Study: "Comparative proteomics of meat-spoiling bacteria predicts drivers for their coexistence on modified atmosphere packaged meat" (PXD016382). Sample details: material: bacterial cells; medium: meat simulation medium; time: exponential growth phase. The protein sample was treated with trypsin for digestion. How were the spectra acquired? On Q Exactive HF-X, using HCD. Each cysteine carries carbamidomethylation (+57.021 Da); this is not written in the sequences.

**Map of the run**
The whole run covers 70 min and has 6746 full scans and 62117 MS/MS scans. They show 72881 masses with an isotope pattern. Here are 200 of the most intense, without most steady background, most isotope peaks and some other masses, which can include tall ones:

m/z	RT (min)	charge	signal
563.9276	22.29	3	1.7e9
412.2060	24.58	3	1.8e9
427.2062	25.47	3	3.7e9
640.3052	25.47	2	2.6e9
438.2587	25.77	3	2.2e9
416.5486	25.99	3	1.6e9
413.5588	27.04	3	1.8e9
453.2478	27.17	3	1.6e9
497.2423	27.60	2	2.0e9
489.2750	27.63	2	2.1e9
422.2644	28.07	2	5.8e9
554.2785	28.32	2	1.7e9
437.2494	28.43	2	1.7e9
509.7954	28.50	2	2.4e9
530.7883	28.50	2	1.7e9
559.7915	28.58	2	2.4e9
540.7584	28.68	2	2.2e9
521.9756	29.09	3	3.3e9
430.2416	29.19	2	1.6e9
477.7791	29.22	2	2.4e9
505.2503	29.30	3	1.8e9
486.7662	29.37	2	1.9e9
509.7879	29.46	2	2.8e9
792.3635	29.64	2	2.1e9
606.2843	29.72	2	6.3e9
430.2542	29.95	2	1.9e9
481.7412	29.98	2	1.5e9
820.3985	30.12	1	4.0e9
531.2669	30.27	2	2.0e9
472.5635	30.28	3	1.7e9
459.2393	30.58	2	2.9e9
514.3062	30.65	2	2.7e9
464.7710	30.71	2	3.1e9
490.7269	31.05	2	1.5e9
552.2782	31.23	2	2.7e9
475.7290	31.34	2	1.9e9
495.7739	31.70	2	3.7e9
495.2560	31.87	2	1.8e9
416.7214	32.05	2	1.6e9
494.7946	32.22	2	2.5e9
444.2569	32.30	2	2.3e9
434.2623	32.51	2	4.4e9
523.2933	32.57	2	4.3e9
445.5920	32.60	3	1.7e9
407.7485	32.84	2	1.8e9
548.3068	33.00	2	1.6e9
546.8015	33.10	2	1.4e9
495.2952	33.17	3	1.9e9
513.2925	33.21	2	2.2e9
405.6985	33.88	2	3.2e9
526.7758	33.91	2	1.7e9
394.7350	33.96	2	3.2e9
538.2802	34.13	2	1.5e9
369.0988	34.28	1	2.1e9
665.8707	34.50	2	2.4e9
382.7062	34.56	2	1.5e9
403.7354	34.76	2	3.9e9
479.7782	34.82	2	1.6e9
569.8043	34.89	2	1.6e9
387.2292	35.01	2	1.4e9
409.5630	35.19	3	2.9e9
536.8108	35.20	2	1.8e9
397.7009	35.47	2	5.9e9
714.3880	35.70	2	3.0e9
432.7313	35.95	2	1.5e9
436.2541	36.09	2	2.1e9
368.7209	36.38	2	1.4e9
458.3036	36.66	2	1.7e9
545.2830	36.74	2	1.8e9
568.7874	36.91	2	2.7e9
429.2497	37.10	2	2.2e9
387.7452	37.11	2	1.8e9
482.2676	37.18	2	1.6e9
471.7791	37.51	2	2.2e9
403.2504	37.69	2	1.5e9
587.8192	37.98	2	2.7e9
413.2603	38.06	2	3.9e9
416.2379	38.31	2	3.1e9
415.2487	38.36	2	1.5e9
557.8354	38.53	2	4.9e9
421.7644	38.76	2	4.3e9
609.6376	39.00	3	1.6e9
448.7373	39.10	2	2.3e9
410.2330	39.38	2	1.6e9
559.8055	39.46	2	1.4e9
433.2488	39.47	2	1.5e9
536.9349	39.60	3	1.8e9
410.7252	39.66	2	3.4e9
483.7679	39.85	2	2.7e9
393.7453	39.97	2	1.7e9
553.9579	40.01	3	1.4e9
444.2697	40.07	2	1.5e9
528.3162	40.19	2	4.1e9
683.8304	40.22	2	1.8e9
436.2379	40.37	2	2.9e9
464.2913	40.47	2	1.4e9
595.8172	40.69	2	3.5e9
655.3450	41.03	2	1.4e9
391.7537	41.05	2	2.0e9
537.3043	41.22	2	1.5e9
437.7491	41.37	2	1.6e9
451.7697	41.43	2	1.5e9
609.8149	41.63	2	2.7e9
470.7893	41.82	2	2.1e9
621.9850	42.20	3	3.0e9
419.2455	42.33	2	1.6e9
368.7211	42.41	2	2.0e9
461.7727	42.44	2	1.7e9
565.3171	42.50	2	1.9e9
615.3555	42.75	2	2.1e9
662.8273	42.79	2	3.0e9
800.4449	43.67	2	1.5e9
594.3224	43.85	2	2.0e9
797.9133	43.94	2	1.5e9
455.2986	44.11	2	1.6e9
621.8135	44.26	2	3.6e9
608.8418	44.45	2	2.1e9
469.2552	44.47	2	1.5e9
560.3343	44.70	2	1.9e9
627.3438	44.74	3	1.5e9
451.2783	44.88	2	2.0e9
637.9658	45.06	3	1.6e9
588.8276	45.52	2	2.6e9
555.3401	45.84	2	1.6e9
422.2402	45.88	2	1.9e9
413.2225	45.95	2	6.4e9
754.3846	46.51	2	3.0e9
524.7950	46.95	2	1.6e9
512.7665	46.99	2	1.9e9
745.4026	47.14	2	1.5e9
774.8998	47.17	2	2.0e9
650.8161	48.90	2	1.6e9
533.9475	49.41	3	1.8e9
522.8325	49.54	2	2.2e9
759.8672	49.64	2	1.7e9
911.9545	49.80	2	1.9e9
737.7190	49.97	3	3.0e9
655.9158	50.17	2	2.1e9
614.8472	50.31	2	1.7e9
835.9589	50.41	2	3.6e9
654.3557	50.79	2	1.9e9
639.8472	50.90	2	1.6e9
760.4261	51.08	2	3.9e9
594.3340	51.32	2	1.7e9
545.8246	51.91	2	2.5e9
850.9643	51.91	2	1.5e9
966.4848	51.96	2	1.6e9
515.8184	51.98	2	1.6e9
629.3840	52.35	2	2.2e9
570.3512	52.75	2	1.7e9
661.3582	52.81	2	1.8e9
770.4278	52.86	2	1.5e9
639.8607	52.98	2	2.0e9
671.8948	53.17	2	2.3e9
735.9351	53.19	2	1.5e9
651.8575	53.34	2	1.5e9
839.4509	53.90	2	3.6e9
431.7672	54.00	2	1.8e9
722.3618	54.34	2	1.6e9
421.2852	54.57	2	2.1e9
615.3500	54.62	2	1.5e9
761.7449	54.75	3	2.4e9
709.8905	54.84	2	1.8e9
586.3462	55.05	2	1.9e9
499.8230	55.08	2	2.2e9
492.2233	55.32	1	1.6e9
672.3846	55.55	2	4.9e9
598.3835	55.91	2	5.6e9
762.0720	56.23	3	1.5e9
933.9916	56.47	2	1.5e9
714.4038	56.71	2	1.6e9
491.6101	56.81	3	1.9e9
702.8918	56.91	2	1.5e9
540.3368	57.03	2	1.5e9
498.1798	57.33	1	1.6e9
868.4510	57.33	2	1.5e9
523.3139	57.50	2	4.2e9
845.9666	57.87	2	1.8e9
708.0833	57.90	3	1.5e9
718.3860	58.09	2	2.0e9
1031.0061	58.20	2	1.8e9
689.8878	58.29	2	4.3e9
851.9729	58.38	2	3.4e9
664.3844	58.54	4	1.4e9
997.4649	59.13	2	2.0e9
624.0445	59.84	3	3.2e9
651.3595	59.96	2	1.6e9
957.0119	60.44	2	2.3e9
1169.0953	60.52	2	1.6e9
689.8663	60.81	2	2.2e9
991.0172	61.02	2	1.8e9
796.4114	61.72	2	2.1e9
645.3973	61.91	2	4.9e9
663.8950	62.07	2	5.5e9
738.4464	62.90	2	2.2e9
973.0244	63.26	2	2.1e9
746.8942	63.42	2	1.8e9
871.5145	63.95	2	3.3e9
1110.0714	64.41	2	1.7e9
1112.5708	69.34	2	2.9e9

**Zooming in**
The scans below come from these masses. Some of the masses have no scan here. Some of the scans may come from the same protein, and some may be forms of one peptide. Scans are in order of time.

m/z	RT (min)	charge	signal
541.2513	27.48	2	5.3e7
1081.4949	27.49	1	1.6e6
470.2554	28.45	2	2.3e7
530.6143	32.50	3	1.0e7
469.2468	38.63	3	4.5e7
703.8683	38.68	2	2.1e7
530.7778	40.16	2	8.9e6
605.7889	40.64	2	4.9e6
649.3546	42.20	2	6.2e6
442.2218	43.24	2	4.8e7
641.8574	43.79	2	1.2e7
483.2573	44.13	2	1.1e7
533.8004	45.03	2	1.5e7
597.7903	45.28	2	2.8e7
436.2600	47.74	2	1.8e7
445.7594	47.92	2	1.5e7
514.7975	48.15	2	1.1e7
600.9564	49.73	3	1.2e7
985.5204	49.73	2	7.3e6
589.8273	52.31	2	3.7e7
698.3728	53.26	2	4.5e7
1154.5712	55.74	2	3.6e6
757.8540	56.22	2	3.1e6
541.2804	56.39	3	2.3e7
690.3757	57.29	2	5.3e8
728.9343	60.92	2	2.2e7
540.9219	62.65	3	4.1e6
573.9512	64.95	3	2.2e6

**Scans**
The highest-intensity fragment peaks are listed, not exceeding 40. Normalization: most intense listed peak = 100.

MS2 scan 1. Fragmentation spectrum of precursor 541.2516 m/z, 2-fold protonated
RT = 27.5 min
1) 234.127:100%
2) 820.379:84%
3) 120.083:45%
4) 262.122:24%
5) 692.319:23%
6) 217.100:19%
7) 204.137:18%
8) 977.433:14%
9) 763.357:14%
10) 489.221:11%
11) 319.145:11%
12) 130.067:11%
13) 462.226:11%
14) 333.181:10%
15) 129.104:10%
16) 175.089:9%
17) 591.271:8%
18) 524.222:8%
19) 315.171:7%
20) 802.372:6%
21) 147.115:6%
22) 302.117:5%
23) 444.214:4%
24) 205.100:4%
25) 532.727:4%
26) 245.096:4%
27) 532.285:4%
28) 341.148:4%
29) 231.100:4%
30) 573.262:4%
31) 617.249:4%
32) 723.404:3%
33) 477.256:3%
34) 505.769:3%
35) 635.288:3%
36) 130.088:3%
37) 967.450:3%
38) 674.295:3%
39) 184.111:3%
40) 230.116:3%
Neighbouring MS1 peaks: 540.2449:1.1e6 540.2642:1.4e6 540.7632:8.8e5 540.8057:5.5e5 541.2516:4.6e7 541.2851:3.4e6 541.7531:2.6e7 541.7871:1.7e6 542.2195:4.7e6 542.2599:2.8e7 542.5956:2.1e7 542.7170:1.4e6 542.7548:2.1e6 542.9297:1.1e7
Call: NFGATEEEGK
Confidence: very high, 99%
Alternative assignments: none
Identified fragments: y1 147.115 | y2 204.137 | y3 333.181 | y4 462.226 | y5 591.271 | y6 692.319 | y7 763.357 | y8 820.379 | y9 967.450 | b2 262.122 | b3 319.145 | y1-H2O 129.104 | y1-NH3 130.088 | y3-H2O 315.171 | y4-H2O 444.214 | y5-H2O 573.262 | y8-H2O 802.372 | b2-NH3 245.096 | b3-NH3 302.117 | a2 234.127 | internal-FG 205.100 | internal-GAT 230.116 | internal-TE 231.100 | F immonium 120.083

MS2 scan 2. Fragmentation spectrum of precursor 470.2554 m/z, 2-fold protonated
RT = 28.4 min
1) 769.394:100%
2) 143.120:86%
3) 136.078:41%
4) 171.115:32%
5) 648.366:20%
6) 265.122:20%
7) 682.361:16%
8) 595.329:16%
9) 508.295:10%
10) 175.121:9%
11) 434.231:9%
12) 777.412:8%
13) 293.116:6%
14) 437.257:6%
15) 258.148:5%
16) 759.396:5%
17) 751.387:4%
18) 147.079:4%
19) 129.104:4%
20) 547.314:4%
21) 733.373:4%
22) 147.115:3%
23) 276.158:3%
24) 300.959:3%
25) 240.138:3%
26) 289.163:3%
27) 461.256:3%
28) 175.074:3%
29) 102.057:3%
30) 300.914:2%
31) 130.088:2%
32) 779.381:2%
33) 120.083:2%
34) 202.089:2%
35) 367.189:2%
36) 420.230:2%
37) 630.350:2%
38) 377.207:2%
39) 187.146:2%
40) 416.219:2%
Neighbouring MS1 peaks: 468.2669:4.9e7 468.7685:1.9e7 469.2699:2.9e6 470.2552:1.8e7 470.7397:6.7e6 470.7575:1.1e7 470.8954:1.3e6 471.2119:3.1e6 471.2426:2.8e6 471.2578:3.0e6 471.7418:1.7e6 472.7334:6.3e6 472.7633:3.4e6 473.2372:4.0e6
Call: AVSSSAYVR
Confidence: very high, 99%
Alternative assignments: none
Identified fragments: y1 175.121 | y3 437.257 | y4 508.295 | y5 595.329 | y6 682.361 | y7 769.394 | b2 171.115 | b3 258.148 | y3-NH3 420.230 | y5-H2O^2+ 289.163 | y7-H2O 751.387 | b3-H2O 240.138 | a2 143.120 | internal-SS-CO 147.079 | internal-SS 175.074 | Y immonium 136.078
Another precursor seems to contribute: YETIGTEK, charge 2, m/z 470.74; its peaks: y1 147.115 | y2 276.158 | b2 293.116 | y3 377.207 | y4 434.231 | y5 547.314 | y6 648.366 | y7 777.412

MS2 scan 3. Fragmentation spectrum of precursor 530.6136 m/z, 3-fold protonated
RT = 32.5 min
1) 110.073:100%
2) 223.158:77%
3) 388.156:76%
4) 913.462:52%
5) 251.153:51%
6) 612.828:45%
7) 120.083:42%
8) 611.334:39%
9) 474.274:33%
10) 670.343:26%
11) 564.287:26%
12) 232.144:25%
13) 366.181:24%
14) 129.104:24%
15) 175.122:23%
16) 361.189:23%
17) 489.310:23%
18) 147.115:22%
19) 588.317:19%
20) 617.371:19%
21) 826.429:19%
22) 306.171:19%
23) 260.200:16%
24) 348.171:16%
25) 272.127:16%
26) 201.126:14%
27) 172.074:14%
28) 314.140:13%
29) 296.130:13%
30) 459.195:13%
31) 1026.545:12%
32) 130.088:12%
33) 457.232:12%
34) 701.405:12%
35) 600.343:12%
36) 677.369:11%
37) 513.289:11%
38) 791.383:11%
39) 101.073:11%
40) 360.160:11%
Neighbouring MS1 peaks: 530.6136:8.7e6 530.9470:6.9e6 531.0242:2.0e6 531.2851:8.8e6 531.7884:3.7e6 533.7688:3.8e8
Call: HIDPSITSQHLEGR
Confidence: very high, 99%
Alternative assignments: none
Identified fragments: y1 175.122 | y2 232.144 | y3 361.189 | y4 474.274 | y5 611.334 | y5^2+ 306.171 | y7 826.429 | y11^2+ 612.828 | y12^2+ 670.343 | b2 251.153 | b3 366.181 | b3-H2O 348.171 | a2 223.158 | internal-SI 201.126 | Q immonium 101.073 | H immonium 110.073

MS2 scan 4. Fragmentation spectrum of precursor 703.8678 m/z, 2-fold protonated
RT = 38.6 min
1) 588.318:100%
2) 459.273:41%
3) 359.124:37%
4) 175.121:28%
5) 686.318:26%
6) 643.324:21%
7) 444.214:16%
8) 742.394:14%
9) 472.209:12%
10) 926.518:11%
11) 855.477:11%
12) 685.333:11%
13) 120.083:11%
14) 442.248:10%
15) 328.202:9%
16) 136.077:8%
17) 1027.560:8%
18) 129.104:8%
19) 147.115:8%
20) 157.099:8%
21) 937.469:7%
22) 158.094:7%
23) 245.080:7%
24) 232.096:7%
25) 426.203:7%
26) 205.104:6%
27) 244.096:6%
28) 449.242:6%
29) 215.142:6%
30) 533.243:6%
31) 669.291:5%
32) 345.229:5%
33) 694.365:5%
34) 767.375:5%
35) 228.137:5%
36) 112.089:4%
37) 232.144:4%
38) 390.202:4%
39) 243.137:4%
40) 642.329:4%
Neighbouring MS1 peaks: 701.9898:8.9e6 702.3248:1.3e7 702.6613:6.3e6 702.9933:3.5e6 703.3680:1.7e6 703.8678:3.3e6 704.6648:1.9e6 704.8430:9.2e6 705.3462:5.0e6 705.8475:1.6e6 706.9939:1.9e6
Call: SGSFTALVGHTGSGK picked at isotope +1
Confidence: very high, 99%
Alternative assignments: none
Identified fragments: y1 147.115 | y5 449.242 | y7 643.324 | y8 742.394 | y9 855.477 | y10 926.518 | y11 1027.560 | b3 232.096 | y1-H2O 129.104 | b6-H2O 533.243 | precursor-H2O^2+ 694.365 | F immonium 120.083

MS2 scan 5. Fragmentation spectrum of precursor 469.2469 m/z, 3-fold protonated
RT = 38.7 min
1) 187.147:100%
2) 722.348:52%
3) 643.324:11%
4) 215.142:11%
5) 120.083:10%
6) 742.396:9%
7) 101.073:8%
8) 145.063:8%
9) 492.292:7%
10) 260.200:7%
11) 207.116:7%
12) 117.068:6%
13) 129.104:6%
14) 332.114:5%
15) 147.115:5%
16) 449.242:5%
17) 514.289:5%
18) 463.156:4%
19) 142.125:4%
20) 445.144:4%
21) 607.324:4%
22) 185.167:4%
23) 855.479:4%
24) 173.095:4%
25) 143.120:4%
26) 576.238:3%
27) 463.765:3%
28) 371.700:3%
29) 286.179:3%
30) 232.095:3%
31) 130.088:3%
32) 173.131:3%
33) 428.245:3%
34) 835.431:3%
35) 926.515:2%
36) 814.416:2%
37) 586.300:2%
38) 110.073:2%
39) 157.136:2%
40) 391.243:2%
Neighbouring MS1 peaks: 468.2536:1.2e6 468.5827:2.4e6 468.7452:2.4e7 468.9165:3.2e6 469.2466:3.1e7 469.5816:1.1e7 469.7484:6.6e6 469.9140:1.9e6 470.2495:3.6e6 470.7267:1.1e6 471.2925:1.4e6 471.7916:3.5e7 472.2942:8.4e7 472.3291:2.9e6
Call: SGSFTALVGHTGSGK
Confidence: very high, 99%
Alternative assignments: none
Identified fragments: y1 147.115 | y5 449.242 | y6 586.300 | y7 643.324 | y8 742.396 | y8^2+ 371.700 | y9 855.479 | y9^2+ 428.245 | y10 926.515 | y10^2+ 463.765 | y11^2+ 514.289 | b2 145.063 | b3 232.095 | y1-H2O 129.104 | y1-NH3 130.088 | a2 117.068 | internal-TAL 286.179 | H immonium 110.073 | F immonium 120.083

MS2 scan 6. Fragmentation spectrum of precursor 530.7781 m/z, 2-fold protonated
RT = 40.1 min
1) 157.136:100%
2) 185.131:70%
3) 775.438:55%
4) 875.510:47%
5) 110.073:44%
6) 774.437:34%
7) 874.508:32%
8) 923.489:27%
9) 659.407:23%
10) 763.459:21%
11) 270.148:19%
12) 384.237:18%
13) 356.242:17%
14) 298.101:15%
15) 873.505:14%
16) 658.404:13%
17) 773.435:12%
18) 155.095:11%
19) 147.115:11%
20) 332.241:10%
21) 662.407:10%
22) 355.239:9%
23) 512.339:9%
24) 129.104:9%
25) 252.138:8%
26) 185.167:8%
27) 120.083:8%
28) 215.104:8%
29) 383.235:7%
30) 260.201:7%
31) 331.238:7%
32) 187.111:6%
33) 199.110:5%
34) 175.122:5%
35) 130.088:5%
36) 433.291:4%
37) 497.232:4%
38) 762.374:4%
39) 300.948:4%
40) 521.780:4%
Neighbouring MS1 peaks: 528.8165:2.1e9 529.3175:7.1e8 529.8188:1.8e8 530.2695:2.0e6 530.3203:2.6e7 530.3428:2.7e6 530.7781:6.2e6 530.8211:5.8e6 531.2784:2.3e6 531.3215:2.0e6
Call: HCTGILFGR
Confidence: very high, 99%
Alternative assignments: none
Identified fragments: y1 175.122 | y6 662.407 | y7 763.459 | y8 923.489 | b2 298.101 | H immonium 110.073 | F immonium 120.083

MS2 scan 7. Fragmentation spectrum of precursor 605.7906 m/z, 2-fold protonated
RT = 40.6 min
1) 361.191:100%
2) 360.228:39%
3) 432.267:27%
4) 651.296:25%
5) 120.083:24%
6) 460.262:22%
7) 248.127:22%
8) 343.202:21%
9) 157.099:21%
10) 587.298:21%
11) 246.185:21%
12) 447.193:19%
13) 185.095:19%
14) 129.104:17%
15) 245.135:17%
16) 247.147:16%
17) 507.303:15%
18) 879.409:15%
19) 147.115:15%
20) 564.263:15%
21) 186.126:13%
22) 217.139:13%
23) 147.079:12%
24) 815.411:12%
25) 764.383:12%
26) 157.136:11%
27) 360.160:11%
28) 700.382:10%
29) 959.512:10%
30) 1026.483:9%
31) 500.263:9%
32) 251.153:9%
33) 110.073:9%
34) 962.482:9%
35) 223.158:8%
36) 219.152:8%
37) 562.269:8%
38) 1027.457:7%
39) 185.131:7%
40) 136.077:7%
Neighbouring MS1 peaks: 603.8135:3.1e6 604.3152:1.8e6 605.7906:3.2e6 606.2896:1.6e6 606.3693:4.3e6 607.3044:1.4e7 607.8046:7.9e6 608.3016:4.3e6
Call: SPFDLSGGQM(ox)R
Confidence: very high, 99%
Alternative assignments: none
Identified fragments: y5 564.263 | y6 651.296 | y7 764.383 | y8 879.409 | y9 1026.483 | y10^2+ 562.269 | b2 185.095 | b4 447.193 | y5-CH4SO 500.263 | y6-CH4SO 587.298 | y7-CH4SO 700.382 | y8-CH4SO 815.411 | y9-CH4SO 962.482 | a2 157.099 | internal-PFD 360.160 | F immonium 120.083

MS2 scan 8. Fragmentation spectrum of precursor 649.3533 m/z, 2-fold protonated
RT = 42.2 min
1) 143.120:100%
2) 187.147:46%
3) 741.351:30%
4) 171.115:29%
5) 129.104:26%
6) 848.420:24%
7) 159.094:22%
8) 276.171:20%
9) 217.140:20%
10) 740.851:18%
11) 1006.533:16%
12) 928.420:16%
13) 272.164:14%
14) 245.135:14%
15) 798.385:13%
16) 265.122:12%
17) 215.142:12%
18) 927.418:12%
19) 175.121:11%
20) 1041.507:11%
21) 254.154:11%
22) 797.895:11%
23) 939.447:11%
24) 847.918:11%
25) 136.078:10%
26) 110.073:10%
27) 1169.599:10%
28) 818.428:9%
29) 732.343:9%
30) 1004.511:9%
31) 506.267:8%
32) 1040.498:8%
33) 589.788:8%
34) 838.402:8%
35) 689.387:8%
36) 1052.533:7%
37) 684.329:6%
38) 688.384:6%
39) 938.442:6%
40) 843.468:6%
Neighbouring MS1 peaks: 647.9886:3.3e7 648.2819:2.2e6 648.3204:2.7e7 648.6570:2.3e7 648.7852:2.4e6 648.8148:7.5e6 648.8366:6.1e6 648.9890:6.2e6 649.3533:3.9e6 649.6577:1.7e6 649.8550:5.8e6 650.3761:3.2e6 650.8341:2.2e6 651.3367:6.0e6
Call: KYYELSELPR
Confidence: high, 90%
Alternative assignments: none
Identified fragments: y1 175.121 | y7 843.468 | y8 1006.533 | y9 1169.599 | Y immonium 136.078

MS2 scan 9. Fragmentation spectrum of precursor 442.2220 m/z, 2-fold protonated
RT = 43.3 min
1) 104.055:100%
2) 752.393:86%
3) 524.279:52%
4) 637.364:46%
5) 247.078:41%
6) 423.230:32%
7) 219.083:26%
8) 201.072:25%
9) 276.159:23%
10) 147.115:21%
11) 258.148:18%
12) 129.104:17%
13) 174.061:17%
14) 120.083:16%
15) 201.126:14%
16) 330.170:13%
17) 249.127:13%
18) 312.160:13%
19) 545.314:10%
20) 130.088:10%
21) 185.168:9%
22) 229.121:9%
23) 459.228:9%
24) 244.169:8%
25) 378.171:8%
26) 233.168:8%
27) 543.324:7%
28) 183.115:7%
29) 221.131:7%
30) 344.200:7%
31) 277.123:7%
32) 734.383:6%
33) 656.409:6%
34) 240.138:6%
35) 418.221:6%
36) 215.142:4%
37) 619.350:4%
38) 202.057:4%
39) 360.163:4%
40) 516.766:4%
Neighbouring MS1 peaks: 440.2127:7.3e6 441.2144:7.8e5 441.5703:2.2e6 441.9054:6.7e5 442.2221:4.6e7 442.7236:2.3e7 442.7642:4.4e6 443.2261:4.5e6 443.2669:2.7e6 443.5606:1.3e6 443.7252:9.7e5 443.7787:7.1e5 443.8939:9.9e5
Call: MDITFEK
Confidence: very high, 99%
Alternative assignments: none
Identified fragments: y1 147.115 | y2 276.159 | y3 423.230 | y4 524.279 | y5 637.364 | y6 752.393 | b2 247.078 | b3 360.163 | y1-H2O 129.104 | y1-NH3 130.088 | y2-H2O 258.148 | y5-H2O 619.350 | y6-H2O 734.383 | a2 219.083 | internal-DI-CO 201.126 | internal-IT 215.142 | internal-TF-CO 221.131 | internal-DI 229.121 | internal-TF 249.127 | internal-FE 277.123 | internal-DIT-H2O 312.160 | internal-DIT 330.170 | internal-TFE 378.171 | M immonium 104.055 | F immonium 120.083

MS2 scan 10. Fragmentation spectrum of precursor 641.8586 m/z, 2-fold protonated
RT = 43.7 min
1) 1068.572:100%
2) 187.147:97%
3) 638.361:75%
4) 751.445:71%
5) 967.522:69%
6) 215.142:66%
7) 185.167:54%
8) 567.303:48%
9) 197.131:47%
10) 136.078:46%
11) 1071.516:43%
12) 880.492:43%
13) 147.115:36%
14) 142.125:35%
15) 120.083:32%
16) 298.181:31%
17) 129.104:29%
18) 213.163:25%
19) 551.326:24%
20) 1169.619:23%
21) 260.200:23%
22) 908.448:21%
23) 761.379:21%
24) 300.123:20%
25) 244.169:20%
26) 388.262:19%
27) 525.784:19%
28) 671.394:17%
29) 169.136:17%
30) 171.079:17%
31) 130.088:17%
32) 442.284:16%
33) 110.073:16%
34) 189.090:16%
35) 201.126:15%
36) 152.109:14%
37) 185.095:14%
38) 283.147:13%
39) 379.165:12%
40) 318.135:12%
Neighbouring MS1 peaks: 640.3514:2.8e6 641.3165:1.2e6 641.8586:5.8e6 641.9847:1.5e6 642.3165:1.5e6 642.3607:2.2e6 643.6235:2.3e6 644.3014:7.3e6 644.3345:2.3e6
Call: LTTSELSYQIK
Confidence: very high, 99%
Alternative assignments: none
Identified fragments: y1 147.115 | y2 260.200 | y3 388.262 | y4 551.326 | y5 638.361 | y6 751.445 | y7 880.492 | y8 967.522 | y9 1068.572 | y10 1169.619 | b2 215.142 | y1-H2O 129.104 | y1-NH3 130.088 | y9-H2O^2+ 525.784 | b2-H2O 197.131 | b3-H2O 298.181 | a2 187.147 | internal-TS-H2O 171.079 | internal-TS 189.090 | internal-LS 201.126 | internal-TSE-H2O 300.123 | internal-TSE 318.135 | internal-SYQ 379.165 | Y immonium 136.078

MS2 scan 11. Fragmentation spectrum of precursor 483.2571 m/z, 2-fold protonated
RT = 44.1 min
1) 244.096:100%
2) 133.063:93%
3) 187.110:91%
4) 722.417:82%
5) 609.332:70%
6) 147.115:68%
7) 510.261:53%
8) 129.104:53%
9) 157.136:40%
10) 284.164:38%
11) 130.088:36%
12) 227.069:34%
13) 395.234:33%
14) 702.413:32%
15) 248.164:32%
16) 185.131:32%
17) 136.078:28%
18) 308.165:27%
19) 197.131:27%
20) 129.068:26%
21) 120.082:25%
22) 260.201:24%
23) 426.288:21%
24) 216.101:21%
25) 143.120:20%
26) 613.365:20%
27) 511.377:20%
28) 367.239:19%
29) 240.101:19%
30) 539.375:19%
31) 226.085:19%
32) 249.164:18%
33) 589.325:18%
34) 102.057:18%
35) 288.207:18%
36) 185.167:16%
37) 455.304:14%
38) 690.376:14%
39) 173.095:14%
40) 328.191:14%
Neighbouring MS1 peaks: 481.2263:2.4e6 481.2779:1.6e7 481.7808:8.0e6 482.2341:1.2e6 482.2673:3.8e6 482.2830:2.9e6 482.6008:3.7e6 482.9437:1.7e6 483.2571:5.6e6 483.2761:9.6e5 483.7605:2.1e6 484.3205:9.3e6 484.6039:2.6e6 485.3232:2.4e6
Call: DQLVDFTK
Confidence: very high, 98%
Alternative assignments: none
Identified fragments: y1 147.115 | y2 248.164 | y3 395.234 | y4 510.261 | y5 609.332 | y6 722.417 | b2 244.096 | y1-H2O 129.104 | y1-NH3 130.088 | b2-H2O 226.085 | b2-NH3 227.069 | a2 216.101 | internal-LVD 328.191 | F immonium 120.082

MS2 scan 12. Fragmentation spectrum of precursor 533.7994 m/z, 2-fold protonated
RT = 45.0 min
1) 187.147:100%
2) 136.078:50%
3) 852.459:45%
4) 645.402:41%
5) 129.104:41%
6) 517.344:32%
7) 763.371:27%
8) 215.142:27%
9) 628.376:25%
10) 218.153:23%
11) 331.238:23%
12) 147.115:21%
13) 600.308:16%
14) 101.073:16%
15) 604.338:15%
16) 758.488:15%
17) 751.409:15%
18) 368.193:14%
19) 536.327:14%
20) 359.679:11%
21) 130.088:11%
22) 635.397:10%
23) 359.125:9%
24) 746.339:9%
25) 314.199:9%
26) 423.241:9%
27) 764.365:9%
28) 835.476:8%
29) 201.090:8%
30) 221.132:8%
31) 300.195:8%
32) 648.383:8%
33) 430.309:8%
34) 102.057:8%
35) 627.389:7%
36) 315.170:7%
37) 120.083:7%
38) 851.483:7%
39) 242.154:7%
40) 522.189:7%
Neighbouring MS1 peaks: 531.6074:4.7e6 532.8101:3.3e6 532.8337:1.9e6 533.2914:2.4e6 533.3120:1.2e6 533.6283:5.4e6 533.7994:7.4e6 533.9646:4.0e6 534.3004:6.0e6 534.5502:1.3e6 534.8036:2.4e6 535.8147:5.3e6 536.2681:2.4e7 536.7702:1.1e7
Call: TLTFSELQK
Confidence: very high, 99%
Alternative assignments: none
Identified fragments: y1 147.115 | y5 604.338 | y6 751.409 | y7 852.459 | b2 215.142 | y1-H2O 129.104 | y1-NH3 130.088 | a2 187.147 | Q immonium 101.073 | E immonium 102.057 | F immonium 120.083
Another precursor seems to contribute: ETAEVLFTR, charge 2, m/z 533.29; its peaks: y3 423.241 | y4 536.327 | y5 635.397 | y7 835.476

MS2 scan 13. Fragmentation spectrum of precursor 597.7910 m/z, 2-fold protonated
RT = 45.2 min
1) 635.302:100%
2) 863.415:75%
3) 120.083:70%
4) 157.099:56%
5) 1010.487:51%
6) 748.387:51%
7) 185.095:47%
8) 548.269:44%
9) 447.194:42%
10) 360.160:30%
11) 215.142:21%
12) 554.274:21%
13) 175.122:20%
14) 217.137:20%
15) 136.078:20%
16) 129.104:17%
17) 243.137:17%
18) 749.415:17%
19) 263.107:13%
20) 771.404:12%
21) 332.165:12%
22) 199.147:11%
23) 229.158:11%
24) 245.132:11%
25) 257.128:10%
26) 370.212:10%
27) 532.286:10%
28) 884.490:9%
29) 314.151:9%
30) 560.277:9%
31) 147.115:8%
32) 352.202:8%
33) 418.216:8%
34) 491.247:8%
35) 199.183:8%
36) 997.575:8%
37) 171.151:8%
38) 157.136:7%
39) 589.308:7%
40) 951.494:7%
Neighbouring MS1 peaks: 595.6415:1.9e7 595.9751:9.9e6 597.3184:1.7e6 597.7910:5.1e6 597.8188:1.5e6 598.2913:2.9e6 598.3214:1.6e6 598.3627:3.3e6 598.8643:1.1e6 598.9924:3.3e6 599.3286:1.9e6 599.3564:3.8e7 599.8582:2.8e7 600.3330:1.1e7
Compared with scan 7, this peptide measures about 16.00 Da lighter. The peaks in common include scan 7's b2 and b4. Moved by the same mass: scan 7's y5 to 548.269, y6 to 635.302, y7 to 748.387, y8 to 863.415, y9 to 1010.487.
Call: SPFDLSGGQMR
Confidence: very high, 99%
Alternative assignments: none
Identified fragments: y1 175.122 | y4 491.247 | y5 548.269 | y6 635.302 | y7 748.387 | y8 863.415 | y9 1010.487 | y10^2+ 554.274 | b2 185.095 | b3 332.165 | b4 447.194 | b5 560.277 | b3-H2O 314.151 | a2 157.099 | a5 532.286 | internal-PF-CO 217.137 | internal-PF 245.132 | internal-FD 263.107 | internal-PFD 360.160 | F immonium 120.083

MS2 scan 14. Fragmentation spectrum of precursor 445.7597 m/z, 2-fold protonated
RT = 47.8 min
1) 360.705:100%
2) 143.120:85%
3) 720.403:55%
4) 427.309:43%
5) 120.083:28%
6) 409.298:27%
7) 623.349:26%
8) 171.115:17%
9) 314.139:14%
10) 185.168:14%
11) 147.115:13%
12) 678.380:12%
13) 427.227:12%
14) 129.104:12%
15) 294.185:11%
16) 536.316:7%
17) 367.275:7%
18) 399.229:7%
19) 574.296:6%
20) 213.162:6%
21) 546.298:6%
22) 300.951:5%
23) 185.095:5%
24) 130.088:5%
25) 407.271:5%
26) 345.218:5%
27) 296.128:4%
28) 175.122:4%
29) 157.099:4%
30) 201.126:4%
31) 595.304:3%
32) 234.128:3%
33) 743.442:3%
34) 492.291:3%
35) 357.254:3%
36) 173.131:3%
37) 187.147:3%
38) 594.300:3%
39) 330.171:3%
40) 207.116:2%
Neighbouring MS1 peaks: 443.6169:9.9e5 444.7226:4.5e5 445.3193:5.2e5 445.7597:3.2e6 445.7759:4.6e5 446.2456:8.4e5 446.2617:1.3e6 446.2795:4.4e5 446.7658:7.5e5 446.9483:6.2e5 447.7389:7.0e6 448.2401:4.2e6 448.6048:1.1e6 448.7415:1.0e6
Call: GLPSEIFK
Confidence: high, 95%
Alternative assignments: none
Identified fragments: y1 147.115 | y2 294.185 | y3 407.271 | y4 536.316 | y5 623.349 | y6 720.403 | y6^2+ 360.705 | b2 171.115 | y1-H2O 129.104 | y1-NH3 130.088 | a2 143.120 | internal-PS-CO 157.099 | internal-PS 185.095 | internal-PSE-H2O 296.128 | internal-PSE 314.139 | internal-SEI 330.171 | internal-LPSE 427.227 | internal-PSEIF 574.296 | F immonium 120.083

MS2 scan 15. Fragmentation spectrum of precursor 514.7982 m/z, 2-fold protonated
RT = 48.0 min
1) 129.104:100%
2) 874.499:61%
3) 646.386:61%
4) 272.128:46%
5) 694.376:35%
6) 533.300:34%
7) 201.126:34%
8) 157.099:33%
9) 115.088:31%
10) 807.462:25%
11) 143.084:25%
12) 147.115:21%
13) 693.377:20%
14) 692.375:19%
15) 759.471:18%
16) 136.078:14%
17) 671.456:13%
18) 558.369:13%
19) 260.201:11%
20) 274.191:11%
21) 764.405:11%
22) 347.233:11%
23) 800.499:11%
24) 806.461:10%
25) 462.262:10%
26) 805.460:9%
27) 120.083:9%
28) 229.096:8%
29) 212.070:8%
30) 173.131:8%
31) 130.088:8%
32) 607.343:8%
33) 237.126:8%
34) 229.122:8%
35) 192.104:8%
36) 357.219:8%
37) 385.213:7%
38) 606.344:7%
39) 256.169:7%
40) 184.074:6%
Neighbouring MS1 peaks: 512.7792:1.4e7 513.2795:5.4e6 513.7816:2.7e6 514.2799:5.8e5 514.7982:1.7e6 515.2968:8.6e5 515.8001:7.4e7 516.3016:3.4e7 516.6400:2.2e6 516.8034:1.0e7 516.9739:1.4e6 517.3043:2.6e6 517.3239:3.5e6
Call: NNELNALLK
Confidence: high, 90%
Alternative assignments: none
Identified fragments: y1 147.115 | y2 260.201 | y5 558.369 | y6 671.456 | y7 800.499 | b2 229.096 | y1-H2O 129.104 | y1-NH3 130.088 | b2-NH3 212.070
Another precursor seems to contribute: GVDILADTVK, charge 2, m/z 515.80; its peaks: b2 157.099 | b3 272.128 | y3 347.233 | b4 385.213 | y4 462.262 | y5 533.300 | y6 646.386 | y7 759.471 | y8 874.499

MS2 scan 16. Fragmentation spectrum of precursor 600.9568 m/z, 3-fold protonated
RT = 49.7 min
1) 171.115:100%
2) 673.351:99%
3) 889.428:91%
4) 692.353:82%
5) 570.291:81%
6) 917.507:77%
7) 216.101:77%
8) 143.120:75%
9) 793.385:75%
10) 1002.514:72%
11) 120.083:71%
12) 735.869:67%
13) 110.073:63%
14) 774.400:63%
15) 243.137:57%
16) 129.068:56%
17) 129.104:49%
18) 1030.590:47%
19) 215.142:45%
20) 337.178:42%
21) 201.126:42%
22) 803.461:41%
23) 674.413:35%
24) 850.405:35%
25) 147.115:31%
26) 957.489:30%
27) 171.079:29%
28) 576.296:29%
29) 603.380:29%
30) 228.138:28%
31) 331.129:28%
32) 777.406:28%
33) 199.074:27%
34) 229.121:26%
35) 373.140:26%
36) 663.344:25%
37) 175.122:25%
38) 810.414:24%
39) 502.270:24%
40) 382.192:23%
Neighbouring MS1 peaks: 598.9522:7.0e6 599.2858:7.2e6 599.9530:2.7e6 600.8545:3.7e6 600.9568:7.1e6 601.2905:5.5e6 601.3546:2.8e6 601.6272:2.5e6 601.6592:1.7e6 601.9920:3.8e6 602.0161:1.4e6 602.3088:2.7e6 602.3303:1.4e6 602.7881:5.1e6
Call: TNDSPFHLDTPTNWR
Confidence: very high, 99%
Alternative assignments: none
Identified fragments: y1 175.122 | y4 576.296 | y5 673.351 | y5^2+ 337.178 | y6 774.400 | y7 889.428 | y8 1002.514 | y9^2+ 570.291 | y11^2+ 692.353 | y12^2+ 735.869 | y13^2+ 793.385 | y14^2+ 850.405 | b2 216.101 | b3 331.129 | b2-NH3 199.074 | internal-LD-CO 201.126 | internal-LD 229.121 | internal-PFH 382.192 | H immonium 110.073 | F immonium 120.083
Another precursor seems to contribute: VALNEALEITK, charge 2, m/z 600.85; its peaks: y1 147.115 | b2 171.115 | y5 603.380 | y6 674.413 | y7 803.461 | y8 917.507 | y9 1030.590

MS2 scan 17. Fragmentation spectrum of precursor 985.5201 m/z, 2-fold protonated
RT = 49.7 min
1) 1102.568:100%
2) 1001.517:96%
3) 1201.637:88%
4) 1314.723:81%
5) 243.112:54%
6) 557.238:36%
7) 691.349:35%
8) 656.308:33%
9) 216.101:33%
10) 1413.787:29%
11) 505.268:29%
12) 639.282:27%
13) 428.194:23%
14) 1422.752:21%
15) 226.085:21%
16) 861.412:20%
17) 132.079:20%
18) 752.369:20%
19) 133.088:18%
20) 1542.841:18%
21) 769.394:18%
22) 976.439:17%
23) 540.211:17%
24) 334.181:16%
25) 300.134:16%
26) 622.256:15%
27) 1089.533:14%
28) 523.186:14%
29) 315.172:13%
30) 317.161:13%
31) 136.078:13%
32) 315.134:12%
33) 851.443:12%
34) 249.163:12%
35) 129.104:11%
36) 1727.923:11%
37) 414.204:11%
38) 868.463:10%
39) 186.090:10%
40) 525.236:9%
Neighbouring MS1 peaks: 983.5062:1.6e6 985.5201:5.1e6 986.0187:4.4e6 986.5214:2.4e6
Call: NQGQEVIVTPNVWTQEK
Confidence: very high, 99%
Alternative assignments: none
Identified fragments: y4 505.268 | y5 691.349 | y8 1001.517 | y9 1102.568 | y10 1201.637 | y11 1314.723 | y12 1413.787 | y13 1542.841 | y15 1727.923 | b2 243.112 | b3 300.134 | b4 428.194 | b5 557.238 | b6 656.308 | b7 769.394 | b8 868.463 | y1-H2O 129.104 | b2-NH3 226.085 | b5-NH3 540.211 | b6-NH3 639.282 | b7-NH3 752.369 | b8-NH3 851.443 | internal-QG 186.090 | internal-GQE 315.134 | internal-GQEV 414.204

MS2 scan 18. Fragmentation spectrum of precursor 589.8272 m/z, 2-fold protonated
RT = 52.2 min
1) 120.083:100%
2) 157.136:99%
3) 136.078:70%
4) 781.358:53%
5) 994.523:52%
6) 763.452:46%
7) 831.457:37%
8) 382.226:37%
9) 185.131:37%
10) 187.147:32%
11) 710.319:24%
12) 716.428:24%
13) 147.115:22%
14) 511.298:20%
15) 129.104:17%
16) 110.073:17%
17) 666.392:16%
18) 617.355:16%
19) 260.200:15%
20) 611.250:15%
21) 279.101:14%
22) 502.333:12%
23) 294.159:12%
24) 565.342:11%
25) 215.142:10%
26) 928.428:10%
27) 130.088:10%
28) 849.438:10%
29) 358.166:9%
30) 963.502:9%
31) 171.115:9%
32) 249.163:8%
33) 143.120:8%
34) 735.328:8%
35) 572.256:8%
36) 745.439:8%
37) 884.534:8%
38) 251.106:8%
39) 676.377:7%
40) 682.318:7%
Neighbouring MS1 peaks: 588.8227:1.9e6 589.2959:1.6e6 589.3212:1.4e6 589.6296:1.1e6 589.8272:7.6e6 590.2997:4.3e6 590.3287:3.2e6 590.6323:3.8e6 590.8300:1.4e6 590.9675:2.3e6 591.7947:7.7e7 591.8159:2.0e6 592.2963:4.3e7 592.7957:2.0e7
Call: ALYDVDLEIK
Confidence: very high, 99%
Alternative assignments: none
Identified fragments: y1 147.115 | y2 260.200 | y4 502.333 | y5 617.355 | y6 716.428 | y7 831.457 | y8 994.523 | b2 185.131 | y1-H2O 129.104 | y1-NH3 130.088 | a2 157.136 | internal-YD-CO 251.106 | internal-YD 279.101 | internal-DLE 358.166 | Y immonium 136.078

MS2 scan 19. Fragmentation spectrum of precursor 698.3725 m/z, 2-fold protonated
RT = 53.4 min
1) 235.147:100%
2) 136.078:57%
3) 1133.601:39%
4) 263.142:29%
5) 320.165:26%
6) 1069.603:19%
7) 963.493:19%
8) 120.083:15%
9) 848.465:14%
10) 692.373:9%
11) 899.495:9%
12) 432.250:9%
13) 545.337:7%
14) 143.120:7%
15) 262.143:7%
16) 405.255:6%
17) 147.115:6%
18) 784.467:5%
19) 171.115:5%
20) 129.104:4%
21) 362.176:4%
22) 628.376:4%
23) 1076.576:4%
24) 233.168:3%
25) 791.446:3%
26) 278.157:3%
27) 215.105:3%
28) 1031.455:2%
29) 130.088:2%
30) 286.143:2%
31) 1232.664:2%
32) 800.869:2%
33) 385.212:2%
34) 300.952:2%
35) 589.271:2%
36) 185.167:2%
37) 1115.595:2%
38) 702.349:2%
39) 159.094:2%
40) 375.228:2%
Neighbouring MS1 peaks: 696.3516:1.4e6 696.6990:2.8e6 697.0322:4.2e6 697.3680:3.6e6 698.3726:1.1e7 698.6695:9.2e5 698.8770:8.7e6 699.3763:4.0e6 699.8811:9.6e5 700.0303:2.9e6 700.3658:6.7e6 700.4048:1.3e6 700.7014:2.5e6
Call: YVGLDGVM(ox)LGIDK
Confidence: very high, 99%
Alternative assignments: none
Identified fragments: y1 147.115 | y2 262.143 | y3 375.228 | y4 432.250 | y5 545.337 | y6 692.373 | y7 791.446 | y8 848.465 | y9 963.493 | y10 1076.576 | y11 1133.601 | y12 1232.664 | b2 263.142 | b3 320.165 | y1-H2O 129.104 | y1-NH3 130.088 | y6-CH4SO 628.376 | y8-CH4SO 784.467 | y9-CH4SO 899.495 | y11-CH4SO 1069.603 | y11-H2O 1115.595 | a2 235.147 | internal-GL-CO 143.120 | internal-GL 171.115 | internal-GLD 286.143 | internal-VGLD 385.212 | Y immonium 136.078

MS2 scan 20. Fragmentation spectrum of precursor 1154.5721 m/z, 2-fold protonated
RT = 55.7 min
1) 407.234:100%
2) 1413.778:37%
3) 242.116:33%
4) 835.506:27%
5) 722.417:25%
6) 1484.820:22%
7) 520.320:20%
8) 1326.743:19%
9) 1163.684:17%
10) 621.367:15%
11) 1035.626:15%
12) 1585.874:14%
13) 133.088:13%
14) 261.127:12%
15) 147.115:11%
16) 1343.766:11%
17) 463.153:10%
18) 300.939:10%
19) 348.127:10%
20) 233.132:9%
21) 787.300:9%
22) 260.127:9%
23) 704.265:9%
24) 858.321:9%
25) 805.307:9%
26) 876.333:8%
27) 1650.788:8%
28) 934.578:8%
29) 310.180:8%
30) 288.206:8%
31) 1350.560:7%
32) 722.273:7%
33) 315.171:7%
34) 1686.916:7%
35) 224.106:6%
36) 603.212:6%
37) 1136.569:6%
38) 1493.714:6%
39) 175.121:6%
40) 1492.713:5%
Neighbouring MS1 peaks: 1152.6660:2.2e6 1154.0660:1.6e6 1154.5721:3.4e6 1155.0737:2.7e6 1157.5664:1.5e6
Call: GTTMDDTTASYQTVLTTLPYK picked at isotope +1
Confidence: very high, 99%
Alternative assignments: none
Identified fragments: y1 147.115 | y2 310.180 | y3 407.234 | y4 520.320 | y5 621.367 | y6 722.417 | y7 835.506 | y8 934.578 | y9 1035.626 | y10 1163.684 | y11 1326.743 | y12 1413.778 | y13 1484.820 | y14 1585.874 | y15 1686.916 | b3 260.127 | b7 722.273 | b3-H2O 242.116 | b6-H2O 603.212 | b7-H2O 704.265 | b8-H2O 805.307 | internal-PY-CO 233.132 | internal-PY 261.127 | internal-TMD 348.127 | internal-TMDD 463.153

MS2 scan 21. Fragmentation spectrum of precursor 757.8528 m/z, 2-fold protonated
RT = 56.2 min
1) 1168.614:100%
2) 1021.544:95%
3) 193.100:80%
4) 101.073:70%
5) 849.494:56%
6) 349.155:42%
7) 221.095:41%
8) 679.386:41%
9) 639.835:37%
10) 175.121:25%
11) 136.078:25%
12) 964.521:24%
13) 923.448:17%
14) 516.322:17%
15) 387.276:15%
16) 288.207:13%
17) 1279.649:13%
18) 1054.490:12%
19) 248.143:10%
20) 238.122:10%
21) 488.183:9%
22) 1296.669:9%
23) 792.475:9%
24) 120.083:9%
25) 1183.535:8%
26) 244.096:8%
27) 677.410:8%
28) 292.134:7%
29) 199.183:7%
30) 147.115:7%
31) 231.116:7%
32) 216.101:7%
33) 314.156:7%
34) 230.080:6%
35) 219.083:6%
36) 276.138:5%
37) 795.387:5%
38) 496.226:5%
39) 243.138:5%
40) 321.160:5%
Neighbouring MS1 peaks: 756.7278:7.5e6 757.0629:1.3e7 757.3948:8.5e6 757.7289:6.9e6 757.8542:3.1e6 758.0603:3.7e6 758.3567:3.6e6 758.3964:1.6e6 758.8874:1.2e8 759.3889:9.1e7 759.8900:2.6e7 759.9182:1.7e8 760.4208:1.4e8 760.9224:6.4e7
Call: MSIEMGATFGWER
Confidence: high, 90%
Alternative assignments: none
Identified fragments: y1 175.121 | y6 795.387 | y8 923.448 | y9 1054.490 | y10 1183.535 | b2 219.083 | b3-H2O 314.156 | F immonium 120.083

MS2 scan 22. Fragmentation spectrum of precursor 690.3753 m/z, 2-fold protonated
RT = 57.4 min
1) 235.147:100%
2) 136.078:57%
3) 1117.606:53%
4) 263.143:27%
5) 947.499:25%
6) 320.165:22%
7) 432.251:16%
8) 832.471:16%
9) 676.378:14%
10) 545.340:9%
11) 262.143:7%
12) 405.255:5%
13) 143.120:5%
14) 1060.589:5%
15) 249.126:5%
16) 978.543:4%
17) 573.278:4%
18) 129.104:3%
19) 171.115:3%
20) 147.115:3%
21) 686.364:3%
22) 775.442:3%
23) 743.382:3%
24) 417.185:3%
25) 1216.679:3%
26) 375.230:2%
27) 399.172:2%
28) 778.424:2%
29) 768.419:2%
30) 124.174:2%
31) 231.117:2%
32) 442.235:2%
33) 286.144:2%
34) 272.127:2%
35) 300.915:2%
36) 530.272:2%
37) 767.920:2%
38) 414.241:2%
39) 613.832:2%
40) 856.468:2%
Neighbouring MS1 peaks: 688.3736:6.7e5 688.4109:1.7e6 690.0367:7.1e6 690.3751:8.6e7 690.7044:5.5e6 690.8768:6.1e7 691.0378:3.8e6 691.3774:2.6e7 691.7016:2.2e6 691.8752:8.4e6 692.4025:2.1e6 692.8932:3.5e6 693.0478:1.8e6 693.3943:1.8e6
Relative to scan 19, the neutral mass is about 15.99 Da lighter. Recurring here: that scan's b2, b3, y1, y2, y3, y4 and y5. Shifted by that mass: scan 19's y6 to 676.378, y7 to 775.442, y8 to 832.471, y9 to 947.499, y10 to 1060.589.
Call: YVGLDGVMLGIDK
Confidence: very high, 99%
Alternative assignments: none
Identified fragments: y1 147.115 | y2 262.143 | y3 375.230 | y4 432.251 | y5 545.340 | y6 676.378 | y7 775.442 | y8 832.471 | y9 947.499 | y10 1060.589 | y11 1117.606 | y12 1216.679 | b2 263.143 | b3 320.165 | y1-H2O 129.104 | y4-H2O 414.241 | b5-H2O 530.272 | b7-H2O 686.364 | a2 235.147 | internal-GL-CO 143.120 | internal-GL 171.115 | internal-DGV 272.127 | internal-GLD 286.144 | Y immonium 136.078

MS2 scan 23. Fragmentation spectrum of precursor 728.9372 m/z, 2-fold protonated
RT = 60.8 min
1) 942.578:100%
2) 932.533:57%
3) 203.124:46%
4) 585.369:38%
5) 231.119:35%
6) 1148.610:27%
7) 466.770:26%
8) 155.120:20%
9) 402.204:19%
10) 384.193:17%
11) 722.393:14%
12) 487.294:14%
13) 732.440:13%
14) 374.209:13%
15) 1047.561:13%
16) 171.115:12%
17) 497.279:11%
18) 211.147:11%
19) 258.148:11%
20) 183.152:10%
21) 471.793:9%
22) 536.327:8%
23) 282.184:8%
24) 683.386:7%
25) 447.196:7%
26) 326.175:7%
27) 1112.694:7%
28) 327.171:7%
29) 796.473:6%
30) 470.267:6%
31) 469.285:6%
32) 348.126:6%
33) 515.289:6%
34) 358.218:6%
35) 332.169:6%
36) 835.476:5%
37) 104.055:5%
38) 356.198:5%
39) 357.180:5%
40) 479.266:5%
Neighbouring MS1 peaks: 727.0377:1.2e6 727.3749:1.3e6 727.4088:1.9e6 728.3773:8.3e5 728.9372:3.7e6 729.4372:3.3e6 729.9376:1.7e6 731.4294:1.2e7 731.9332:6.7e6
Call: IGSSGLPLFPVELK
Confidence: very high, 99%
Alternative assignments: none
Identified fragments: y5 585.369 | y6 732.440 | y8 942.578 | y8^2+ 471.793 | y10 1112.694 | b2 171.115 | b3 258.148 | b5 402.204 | b6 515.289 | b4-H2O 327.171 | b5-H2O 384.193 | b6-H2O 497.279 | a5 374.209 | a6 487.294 | internal-PVE 326.175 | internal-PLF 358.218 | internal-PLFPVE 683.386

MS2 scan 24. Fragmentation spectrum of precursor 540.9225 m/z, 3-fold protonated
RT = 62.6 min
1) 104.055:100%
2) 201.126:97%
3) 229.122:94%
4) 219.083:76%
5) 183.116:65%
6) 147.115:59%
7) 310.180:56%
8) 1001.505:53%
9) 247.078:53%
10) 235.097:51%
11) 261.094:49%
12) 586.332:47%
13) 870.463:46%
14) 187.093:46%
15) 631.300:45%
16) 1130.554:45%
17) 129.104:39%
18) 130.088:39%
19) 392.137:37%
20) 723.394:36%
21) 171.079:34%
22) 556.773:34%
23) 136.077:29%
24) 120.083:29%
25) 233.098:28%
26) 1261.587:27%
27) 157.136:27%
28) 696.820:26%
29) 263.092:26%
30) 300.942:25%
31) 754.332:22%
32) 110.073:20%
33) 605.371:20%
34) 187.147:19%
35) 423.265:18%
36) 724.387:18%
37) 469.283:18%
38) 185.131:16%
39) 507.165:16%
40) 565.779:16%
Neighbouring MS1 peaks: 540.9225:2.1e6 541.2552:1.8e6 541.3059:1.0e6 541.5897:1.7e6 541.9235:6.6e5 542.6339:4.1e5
Call: LDMMEMFHYLYK
Confidence: very high, 99%
Alternative assignments: none
Identified fragments: y1 147.115 | y2 310.180 | y3 423.265 | y4 586.332 | y5 723.394 | y6 870.463 | y7 1001.505 | y8 1130.554 | y8^2+ 565.779 | y9 1261.587 | y9^2+ 631.300 | y10^2+ 696.820 | y11^2+ 754.332 | b2 229.122 | y1-H2O 129.104 | y1-NH3 130.088 | y8-H2O^2+ 556.773 | a2 201.126 | internal-DM-CO 219.083 | internal-ME-CO 233.098 | internal-MM-CO 235.097 | internal-DM 247.078 | internal-ME 261.094 | internal-MM 263.092 | internal-MME 392.137 | internal-DMME 507.165 | M immonium 104.055 | H immonium 110.073 | F immonium 120.083 | Y immonium 136.077

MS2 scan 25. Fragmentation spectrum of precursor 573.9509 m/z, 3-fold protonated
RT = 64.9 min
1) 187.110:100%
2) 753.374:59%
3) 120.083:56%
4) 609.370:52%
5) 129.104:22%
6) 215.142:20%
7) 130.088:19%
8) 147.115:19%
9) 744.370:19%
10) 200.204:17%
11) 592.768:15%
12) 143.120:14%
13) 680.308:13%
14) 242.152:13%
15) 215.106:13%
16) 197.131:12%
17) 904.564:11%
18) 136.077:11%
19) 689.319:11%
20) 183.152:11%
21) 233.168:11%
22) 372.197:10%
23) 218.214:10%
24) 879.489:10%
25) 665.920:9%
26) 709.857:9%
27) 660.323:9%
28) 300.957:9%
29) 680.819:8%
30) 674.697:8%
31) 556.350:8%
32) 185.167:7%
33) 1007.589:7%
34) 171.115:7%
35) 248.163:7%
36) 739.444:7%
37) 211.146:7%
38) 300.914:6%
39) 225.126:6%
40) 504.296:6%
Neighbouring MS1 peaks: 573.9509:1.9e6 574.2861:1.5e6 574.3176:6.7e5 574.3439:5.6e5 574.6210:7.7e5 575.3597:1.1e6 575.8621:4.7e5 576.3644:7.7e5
Call: DVSVVSLPSFDLFEK and a calcium ion in place of two protons (+37.947 Da), position not fixed by the fragments
Confidence: low, 40%
Alternative assignments: other, low, 60%
Identified fragments: y1 147.115 | y11^2+ 660.323 | y12^2+ 709.857 | y13^2+ 753.374 | b2 215.106 | y1-H2O 129.104 | y1-NH3 130.088 | y13-H2O^2+ 744.370 | a2 187.110 | internal-LP-CO 183.152 | internal-LP 211.146 | F immonium 120.083

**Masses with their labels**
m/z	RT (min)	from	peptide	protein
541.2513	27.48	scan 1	NFGATEEEGK	Energy-coupling factor transporter ATP-binding protein EcfA2 (A0A7Z8G6C0)
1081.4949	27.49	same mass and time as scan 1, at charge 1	NFGATEEEGK	Energy-coupling factor transporter ATP-binding protein EcfA2 (A0A7Z8G6C0)
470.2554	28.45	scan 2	AVSSSAYVR	LD-carboxypeptidase (A0A7Z8CY06)
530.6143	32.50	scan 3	HIDPSITSQHLEGR	a variant or close relative of LD-carboxypeptidase (A0A7Z8CY06)
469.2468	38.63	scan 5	SGSFTALVGHTGSGK	Energy-coupling factor transporter ATP-binding protein EcfA2 (A0A7Z8G6C0)
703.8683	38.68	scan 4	SGSFTALVGHTGSGK picked at isotope +1	Energy-coupling factor transporter ATP-binding protein EcfA2 (A0A7Z8G6C0)
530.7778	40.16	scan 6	HCTGILFGR	LD-carboxypeptidase (A0A7Z8CY06)
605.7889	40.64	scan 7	SPFDLSGGQM(ox)R	Energy-coupling factor transporter ATP-binding protein EcfA2 (A0A7Z8G6C0)
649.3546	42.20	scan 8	KYYELSELPR	menE
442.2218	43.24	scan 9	MDITFEK	Energy-coupling factor transporter ATP-binding protein EcfA2 (A0A7Z8G6C0)
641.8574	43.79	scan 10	LTTSELSYQIK	menE
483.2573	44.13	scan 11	DQLVDFTK	menE
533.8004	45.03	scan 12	TLTFSELQK	menE
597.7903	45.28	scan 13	SPFDLSGGQMR	Energy-coupling factor transporter ATP-binding protein EcfA2 (A0A7Z8G6C0)
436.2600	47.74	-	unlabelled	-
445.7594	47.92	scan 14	GLPSEIFK	Energy-coupling factor transporter ATP-binding protein EcfA2 (A0A7Z8G6C0)
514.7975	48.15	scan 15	NNELNALLK	LD-carboxypeptidase (A0A7Z8CY06)
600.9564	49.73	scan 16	TNDSPFHLDTPTNWR	LD-carboxypeptidase (A0A7Z8CY06)
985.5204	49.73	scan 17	NQGQEVIVTPNVWTQEK	LD-carboxypeptidase (A0A7Z8CY06)
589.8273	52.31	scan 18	ALYDVDLEIK	Energy-coupling factor transporter ATP-binding protein EcfA2 (A0A7Z8G6C0)
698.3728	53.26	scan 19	YVGLDGVM(ox)LGIDK	tkt
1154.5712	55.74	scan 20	GTTMDDTTASYQTVLTTLPYK picked at isotope +1	LD-carboxypeptidase (A0A7Z8CY06)
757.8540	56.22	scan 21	MSIEMGATFGWER	tkt
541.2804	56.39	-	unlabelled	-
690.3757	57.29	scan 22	YVGLDGVMLGIDK	tkt
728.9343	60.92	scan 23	IGSSGLPLFPVELK	menE
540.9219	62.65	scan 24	LDMMEMFHYLYK	Energy-coupling factor transporter ATP-binding protein EcfA2 (A0A7Z8G6C0)
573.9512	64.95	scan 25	DVSVVSLPSFDLFEK with a calcium ion in place of two protons (+37.947 Da) (unlocalised) (only a guess)	tkt, if the peptide is right

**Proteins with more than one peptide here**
- Scans 1, 4, 5, 7, 9, 13, 14, 18 and 24: 7 peptides of Energy-coupling factor transporter ATP-binding protein EcfA2 (CKN69_03790, A0A7Z8G6C0). These scans cover residues 1-7, 22-46, 113-122, 142-152, 182-193 and 228-235 of its 291 residues.
- Scans 2, 3, 6, 15, 16, 17 and 20: 7 peptides of LD-carboxypeptidase (CKN69_09585, A0A7Z8CY06) or of its close relatives.
- Scans 8, 10, 11, 12 and 23: 5 peptides of 2-succinylbenzoate--CoA ligase (menE, A0A7Z8CYQ9). These scans cover residues 24-32, 83-93, 306-319, 431-438 and 455-464 of its 478 residues.
- Scans 19, 21 and 22: 2 peptides of Transketolase (tkt, A0AAW8R8E8). These scans cover residues 610-635 of its 663 residues. Scan 25 may belong here too.